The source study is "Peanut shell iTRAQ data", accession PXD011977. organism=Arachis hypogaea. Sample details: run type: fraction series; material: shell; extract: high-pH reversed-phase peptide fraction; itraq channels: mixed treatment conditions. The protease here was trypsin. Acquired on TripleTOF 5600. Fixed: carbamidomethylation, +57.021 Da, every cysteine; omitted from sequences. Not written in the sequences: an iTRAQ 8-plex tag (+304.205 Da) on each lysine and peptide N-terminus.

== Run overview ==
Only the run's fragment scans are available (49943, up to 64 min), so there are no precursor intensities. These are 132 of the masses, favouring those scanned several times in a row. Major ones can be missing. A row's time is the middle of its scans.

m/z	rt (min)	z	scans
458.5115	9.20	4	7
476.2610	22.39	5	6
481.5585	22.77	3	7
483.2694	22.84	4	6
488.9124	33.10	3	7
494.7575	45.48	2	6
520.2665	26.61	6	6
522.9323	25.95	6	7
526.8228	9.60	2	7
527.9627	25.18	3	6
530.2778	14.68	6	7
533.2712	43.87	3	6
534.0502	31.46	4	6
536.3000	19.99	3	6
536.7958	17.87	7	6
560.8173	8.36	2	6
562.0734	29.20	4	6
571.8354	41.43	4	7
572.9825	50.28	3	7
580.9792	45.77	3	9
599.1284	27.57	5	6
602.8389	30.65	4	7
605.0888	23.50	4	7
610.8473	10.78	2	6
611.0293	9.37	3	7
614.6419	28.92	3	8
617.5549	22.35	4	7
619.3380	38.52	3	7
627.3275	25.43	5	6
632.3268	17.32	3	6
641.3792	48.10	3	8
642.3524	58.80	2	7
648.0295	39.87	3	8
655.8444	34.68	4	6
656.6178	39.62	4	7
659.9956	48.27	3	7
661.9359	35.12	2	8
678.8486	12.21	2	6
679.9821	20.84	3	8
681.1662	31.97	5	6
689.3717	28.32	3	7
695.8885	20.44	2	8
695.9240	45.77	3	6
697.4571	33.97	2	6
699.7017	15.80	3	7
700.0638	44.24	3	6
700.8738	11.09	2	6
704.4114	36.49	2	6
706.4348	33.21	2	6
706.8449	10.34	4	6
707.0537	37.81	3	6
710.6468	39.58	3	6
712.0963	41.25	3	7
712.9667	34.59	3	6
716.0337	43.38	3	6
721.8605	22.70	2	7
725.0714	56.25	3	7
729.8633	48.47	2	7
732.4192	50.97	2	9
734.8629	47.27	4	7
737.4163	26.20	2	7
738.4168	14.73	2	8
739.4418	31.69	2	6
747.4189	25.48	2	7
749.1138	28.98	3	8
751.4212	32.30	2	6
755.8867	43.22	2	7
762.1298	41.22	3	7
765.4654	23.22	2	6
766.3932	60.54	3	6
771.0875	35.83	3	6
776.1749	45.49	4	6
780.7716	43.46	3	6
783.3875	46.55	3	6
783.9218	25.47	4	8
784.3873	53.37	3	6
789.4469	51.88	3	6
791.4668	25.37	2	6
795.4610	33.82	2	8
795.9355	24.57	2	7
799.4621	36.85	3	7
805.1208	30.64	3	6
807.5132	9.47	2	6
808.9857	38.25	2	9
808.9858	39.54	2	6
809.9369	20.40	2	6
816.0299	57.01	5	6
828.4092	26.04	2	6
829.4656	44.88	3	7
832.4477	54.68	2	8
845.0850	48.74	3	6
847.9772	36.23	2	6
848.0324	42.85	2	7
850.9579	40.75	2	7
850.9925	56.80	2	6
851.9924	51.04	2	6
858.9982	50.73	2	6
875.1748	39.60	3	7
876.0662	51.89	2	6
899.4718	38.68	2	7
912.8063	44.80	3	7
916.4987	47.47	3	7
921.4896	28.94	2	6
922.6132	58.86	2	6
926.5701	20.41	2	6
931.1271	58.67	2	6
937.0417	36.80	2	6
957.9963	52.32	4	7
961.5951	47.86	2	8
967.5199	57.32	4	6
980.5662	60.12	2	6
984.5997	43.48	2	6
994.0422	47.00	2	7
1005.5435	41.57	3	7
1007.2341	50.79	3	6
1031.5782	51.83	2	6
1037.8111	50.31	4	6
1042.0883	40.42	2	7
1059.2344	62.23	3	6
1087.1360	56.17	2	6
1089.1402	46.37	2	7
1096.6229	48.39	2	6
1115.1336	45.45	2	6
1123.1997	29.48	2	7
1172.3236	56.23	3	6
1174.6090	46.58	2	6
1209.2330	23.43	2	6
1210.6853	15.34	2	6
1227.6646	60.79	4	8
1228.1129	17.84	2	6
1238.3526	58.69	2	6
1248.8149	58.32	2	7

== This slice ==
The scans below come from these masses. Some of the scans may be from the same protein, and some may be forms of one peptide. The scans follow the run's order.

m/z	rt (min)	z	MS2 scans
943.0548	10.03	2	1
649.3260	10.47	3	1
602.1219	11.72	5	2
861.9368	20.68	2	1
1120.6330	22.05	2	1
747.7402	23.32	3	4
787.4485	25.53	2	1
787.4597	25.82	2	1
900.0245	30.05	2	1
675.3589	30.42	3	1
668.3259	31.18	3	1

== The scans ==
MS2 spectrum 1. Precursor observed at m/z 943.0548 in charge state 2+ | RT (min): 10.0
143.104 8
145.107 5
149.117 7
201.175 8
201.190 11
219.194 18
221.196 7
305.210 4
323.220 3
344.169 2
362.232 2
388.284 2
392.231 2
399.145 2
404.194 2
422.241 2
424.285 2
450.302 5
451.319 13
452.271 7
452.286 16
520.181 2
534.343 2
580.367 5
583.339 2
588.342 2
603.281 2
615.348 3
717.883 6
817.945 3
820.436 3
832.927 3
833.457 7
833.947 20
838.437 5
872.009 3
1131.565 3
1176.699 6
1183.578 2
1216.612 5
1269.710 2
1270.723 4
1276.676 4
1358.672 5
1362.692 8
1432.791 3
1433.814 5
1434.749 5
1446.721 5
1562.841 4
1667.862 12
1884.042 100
Labelled peaks: {"b1": 452.29, "y1": 451.32, "b4": 1176.70, "b6²⁺": 717.88, "y2": 580.37, "y6": 1433.81, "b6": 1434.75, "y4": 838.44, "y5": 1270.72, "b2": 615.35, "y4-H2O": 820.44, "a1": 424.29}
Sequences that fit: {"FYKEEEK": "98%"}

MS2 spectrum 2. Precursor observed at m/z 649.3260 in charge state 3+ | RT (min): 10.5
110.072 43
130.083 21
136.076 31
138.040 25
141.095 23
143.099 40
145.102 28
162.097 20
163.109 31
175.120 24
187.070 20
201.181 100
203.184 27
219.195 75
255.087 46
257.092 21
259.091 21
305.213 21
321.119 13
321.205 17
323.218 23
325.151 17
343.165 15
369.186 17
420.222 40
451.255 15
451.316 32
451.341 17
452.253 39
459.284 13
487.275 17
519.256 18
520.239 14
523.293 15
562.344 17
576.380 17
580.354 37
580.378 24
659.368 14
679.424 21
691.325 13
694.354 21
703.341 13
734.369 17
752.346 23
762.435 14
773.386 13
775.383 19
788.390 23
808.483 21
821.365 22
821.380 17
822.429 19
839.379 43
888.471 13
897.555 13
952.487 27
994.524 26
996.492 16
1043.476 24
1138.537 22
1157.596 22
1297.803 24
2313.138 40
Labelled peaks: {"b5": 839.38, "b1": 452.25, "y2": 580.35, "y1": 451.32, "b6": 952.49, "y6": 994.52, "b4": 752.35, "b8": 1138.54, "whole tag": 305.21, "y4": 808.48, "y3": 679.42, "b5-CH4SO": 775.38, "b5-H2O": 821.38, "y2-H2O": 562.34, "b2": 523.29, "b2-CH4SO": 459.28, "b6-CH4SO": 888.47}
Sequences that fit: {"M[Oxidation]ANDSIGEEVEK": "99%"}

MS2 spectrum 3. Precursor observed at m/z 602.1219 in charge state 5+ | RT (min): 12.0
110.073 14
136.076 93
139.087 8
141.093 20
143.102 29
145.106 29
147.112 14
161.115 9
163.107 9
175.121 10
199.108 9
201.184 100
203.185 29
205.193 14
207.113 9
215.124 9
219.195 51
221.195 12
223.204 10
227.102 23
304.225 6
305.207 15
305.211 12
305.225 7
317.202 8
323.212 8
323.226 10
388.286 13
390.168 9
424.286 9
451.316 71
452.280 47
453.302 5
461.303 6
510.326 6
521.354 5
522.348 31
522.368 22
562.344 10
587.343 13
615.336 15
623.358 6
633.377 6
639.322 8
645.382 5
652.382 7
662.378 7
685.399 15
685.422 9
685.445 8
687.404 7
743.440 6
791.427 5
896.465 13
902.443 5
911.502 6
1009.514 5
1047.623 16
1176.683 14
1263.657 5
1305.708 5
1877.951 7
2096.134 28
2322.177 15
Against scan 1, the neutral mass is about 1121.48 Da heavier. The peaks in common include that scan's b1, b2, b4 and y1.
Labelled peaks: {"imm(Y)": 136.08, "y1": 451.32, "b1": 452.28, "y2": 522.35, "b9": 2096.13, "b3": 1047.62, "b2": 615.34, "b4": 1176.68, "a2": 587.34, "whole tag": 305.21, "a1": 424.29, "y3": 685.42, "int(KND)": 662.38, "y5": 911.50, "b5": 1305.71, "y6-NH3": 1009.51}
Sequences that fit: {"FYKEEEKNDPEYAK": "99%"}

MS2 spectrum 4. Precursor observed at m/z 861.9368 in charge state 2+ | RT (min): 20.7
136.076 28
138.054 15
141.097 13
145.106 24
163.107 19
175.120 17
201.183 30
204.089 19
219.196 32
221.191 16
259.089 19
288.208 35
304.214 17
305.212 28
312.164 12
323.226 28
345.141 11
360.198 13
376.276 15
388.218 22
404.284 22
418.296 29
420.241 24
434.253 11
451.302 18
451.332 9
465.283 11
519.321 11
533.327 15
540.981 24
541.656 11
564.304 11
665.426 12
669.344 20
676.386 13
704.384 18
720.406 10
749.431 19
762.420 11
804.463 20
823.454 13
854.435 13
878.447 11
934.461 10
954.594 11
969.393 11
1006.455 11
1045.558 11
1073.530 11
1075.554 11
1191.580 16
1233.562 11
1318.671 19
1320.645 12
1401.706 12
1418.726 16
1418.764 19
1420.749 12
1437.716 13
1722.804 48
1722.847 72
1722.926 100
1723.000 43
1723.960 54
Labelled peaks: {"y2": 288.21, "b1": 418.30, "whole tag": 305.21, "b4": 704.38, "y1": 175.12, "b2": 533.33, "b7": 1045.56}
Sequences that fit: {"LDGNPMISESSLR": "70%"}

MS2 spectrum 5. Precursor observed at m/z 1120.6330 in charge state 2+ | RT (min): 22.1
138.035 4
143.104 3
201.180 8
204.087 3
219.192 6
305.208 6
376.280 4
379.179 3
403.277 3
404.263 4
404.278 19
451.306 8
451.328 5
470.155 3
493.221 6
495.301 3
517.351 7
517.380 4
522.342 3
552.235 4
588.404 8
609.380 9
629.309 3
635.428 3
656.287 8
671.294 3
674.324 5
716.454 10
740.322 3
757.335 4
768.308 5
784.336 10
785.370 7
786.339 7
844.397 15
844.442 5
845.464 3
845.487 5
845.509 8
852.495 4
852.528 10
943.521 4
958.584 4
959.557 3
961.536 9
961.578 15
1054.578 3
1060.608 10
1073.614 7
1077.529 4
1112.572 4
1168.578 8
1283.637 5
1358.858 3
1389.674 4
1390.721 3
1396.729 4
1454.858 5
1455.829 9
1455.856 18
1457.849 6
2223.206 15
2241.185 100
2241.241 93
Labelled peaks: {"b1": 404.28, "b4": 716.45, "y3": 609.38, "b3": 588.40, "b5": 845.51, "b7": 1073.61, "whole tag": 305.21, "y6": 852.50, "a1": 376.28, "b6": 958.58}
Sequences that fit: {"VIAQEIDNSNGSVSAK": "90%"}

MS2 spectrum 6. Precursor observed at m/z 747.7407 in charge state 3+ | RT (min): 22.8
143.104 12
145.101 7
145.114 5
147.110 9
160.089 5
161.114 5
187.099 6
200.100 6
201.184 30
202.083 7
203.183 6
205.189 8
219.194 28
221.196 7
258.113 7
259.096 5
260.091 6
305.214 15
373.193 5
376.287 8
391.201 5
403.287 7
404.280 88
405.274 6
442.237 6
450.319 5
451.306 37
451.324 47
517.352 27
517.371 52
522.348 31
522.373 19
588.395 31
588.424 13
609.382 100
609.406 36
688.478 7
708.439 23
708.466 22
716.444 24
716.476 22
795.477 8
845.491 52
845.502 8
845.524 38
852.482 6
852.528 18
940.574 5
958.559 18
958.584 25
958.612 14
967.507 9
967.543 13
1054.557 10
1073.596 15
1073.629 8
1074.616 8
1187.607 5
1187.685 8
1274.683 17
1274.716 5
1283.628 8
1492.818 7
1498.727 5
Relative to scan 5, the neutral mass is about 0.95 Da heavier. Shared peaks include that scan's b1, b3, b5, b6, b7 and y3.
Labelled peaks: {"y3": 609.38, "b1": 404.28, "b2": 517.37, "y1": 451.32, "b3": 588.40, "y2": 522.35, "b6": 958.58, "y4": 708.47, "b9": 1274.68, "whole tag": 305.21, "y7": 967.54, "y8": 1054.56, "a1": 376.29, "y10": 1283.63, "b7": 1073.63, "y5": 795.48, "b5": 845.50, "int(NS)": 202.08, "int(AQ)": 200.10, "b6-H2O": 940.57}
Sequences that fit: {"VIAQEIDNSN[Deamidated]GSVSAK": "95%"}

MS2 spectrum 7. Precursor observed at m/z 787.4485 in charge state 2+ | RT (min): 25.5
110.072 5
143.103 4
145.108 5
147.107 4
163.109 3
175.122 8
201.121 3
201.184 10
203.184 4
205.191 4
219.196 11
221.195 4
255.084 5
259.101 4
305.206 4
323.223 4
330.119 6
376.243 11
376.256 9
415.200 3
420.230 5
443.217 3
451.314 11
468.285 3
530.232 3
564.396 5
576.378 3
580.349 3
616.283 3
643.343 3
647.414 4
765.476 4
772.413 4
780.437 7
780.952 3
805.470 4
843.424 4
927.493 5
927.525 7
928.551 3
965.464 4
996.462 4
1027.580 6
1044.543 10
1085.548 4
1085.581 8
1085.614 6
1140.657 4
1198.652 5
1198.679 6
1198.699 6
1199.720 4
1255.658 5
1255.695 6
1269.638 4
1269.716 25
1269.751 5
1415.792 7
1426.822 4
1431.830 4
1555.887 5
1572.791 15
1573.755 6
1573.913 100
Labelled peaks: {"b1": 376.26, "y1": 175.12, "y11": 1085.58, "y9": 927.53, "y12": 1198.68, "b4": 647.41, "b3": 576.38, "y4-NH3": 443.22}
Sequences that fit: {"ALSAPVLSAVGER": "90%"}

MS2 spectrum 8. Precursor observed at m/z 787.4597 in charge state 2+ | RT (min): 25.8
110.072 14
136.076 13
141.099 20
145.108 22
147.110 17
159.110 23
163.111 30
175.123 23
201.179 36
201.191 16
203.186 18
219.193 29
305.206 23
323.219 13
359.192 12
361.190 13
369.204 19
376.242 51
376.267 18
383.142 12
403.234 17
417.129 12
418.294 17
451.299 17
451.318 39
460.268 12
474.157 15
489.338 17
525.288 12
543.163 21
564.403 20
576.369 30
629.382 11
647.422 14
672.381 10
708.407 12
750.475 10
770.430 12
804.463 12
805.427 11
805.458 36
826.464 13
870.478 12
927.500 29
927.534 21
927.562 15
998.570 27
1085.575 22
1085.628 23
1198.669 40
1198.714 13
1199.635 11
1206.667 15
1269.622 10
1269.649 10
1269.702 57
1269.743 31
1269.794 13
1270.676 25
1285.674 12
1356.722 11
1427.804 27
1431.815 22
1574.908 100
The same precursor as scan 7 and at about the same time. The peaks in common include scan 7's b3, y1 and y9.
Labelled peaks: {"b3": 576.37, "y10": 998.57, "y1": 175.12, "y9": 927.53, "b2": 489.34, "y3": 361.19}
Sequences that fit: {"ALSAPVLSAVGER": "90%"}

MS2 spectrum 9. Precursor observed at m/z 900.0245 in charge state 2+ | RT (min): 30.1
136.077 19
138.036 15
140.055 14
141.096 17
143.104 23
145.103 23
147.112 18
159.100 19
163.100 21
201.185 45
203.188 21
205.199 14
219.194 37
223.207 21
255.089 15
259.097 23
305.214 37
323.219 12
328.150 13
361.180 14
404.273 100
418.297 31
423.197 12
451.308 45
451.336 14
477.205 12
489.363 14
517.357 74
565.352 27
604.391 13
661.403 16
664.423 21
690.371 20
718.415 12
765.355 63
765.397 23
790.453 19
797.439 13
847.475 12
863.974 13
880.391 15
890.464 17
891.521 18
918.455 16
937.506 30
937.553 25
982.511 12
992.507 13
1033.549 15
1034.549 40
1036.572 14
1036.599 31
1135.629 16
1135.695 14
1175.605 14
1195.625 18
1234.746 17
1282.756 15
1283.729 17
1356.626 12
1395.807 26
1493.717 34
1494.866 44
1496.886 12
Labelled peaks: {"b1": 404.27, "b2": 517.36, "y1": 451.31, "b7": 1036.60, "b6": 937.51, "y2": 565.35, "y10": 1395.81, "y3": 664.42, "b5": 790.45, "precursor-NH3²⁺": 891.52, "b9": 1234.75, "b4": 661.40, "y9": 1282.76, "a2": 489.36, "b3": 604.39}
Sequences that fit: {"VLSGEFVVVNK": "99%"}

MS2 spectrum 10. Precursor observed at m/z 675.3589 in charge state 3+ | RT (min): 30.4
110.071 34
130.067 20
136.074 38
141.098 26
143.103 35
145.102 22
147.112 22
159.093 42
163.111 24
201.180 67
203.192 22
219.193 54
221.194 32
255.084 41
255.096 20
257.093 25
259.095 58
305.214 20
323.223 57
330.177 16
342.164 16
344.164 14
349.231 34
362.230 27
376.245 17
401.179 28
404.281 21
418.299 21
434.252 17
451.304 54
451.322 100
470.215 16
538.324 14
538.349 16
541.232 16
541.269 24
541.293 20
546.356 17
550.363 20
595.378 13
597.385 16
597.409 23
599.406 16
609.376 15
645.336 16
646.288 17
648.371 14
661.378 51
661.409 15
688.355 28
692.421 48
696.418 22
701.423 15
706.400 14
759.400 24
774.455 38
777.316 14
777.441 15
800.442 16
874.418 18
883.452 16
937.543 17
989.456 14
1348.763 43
Labelled peaks: {"b4": 661.38, "b5": 774.46, "imm(Y)": 136.07, "imm(H)": 110.07, "y6": 688.36, "b1": 362.23, "y7": 759.40, "whole tag": 305.21, "y5": 541.29, "y8": 874.42, "b6": 937.54, "b3": 546.36}
Sequences that fit: {"GLADLYVNDAFGTAHR": "99%"}

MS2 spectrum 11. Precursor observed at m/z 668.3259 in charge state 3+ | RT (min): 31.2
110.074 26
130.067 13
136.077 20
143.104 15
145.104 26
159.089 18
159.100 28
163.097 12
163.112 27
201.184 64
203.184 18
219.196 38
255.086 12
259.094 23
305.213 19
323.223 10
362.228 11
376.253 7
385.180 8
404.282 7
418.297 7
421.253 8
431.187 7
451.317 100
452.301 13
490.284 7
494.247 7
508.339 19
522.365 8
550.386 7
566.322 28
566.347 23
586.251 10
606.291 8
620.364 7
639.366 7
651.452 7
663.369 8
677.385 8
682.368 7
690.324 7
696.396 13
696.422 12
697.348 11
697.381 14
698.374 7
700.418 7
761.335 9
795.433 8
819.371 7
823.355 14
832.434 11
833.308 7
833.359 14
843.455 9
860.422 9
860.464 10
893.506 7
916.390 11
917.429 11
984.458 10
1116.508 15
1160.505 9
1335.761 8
Labelled peaks: {"y1": 451.32, "b2": 566.32, "imm(Y)": 136.08, "y2": 508.34, "whole tag": 305.21, "y4": 696.40, "b3": 697.35, "b5": 917.43, "a4": 832.43, "y5": 843.46, "b4": 860.42, "y3": 639.37}
Sequences that fit: {"FNMYGNEFGMGK": "99%"}

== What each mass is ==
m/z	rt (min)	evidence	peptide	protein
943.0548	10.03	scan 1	FYKEEEK	Phosphoglycerate kinase (A0A444Y0J8)
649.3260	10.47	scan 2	M[Oxidation]ANDSIGEEVEK	Phosphoglycerate kinase (A0A444Y0J8)
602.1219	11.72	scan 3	FYKEEEKNDPEYAK	Phosphoglycerate kinase (A0A444Y0J8)
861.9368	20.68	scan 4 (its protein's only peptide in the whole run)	LDGNPMISESSLR (uncertain)	UDENN domain-containing protein (A0A445EPJ9), if the peptide is right (rests on one peptide)
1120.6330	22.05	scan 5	VIAQEIDNSNGSVSAK	Bet v I/Major latex protein domain-containing protein (A0A444XZI9)
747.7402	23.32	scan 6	VIAQEIDNSN[Deamidated]GSVSAK	Bet v I/Major latex protein domain-containing protein (A0A444XZI9)
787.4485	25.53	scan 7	ALSAPVLSAVGER	Cullin-associated NEDD8-dissociated protein 1 (A0A445EL13)
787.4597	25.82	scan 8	ALSAPVLSAVGER	Cullin-associated NEDD8-dissociated protein 1 (A0A445EL13)
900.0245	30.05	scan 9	VLSGEFVVVNK	Ribonucleoside-diphosphate reductase (A0A444ZXS7)
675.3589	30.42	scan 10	GLADLYVNDAFGTAHR	Phosphoglycerate kinase (A0A444Y0J8)
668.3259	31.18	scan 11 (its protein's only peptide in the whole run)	FNMYGNEFGMGK	Acetyltransferase (A0A445CB53) (rests on one peptide)

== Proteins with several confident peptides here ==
- Scans 1, 2, 3 and 10: 4 peptides of Phosphoglycerate kinase (Ahy_B08g090732, A0A444Y0J8). These scans cover residues 94-105, 123-136 and 140-155 of its 428 residues.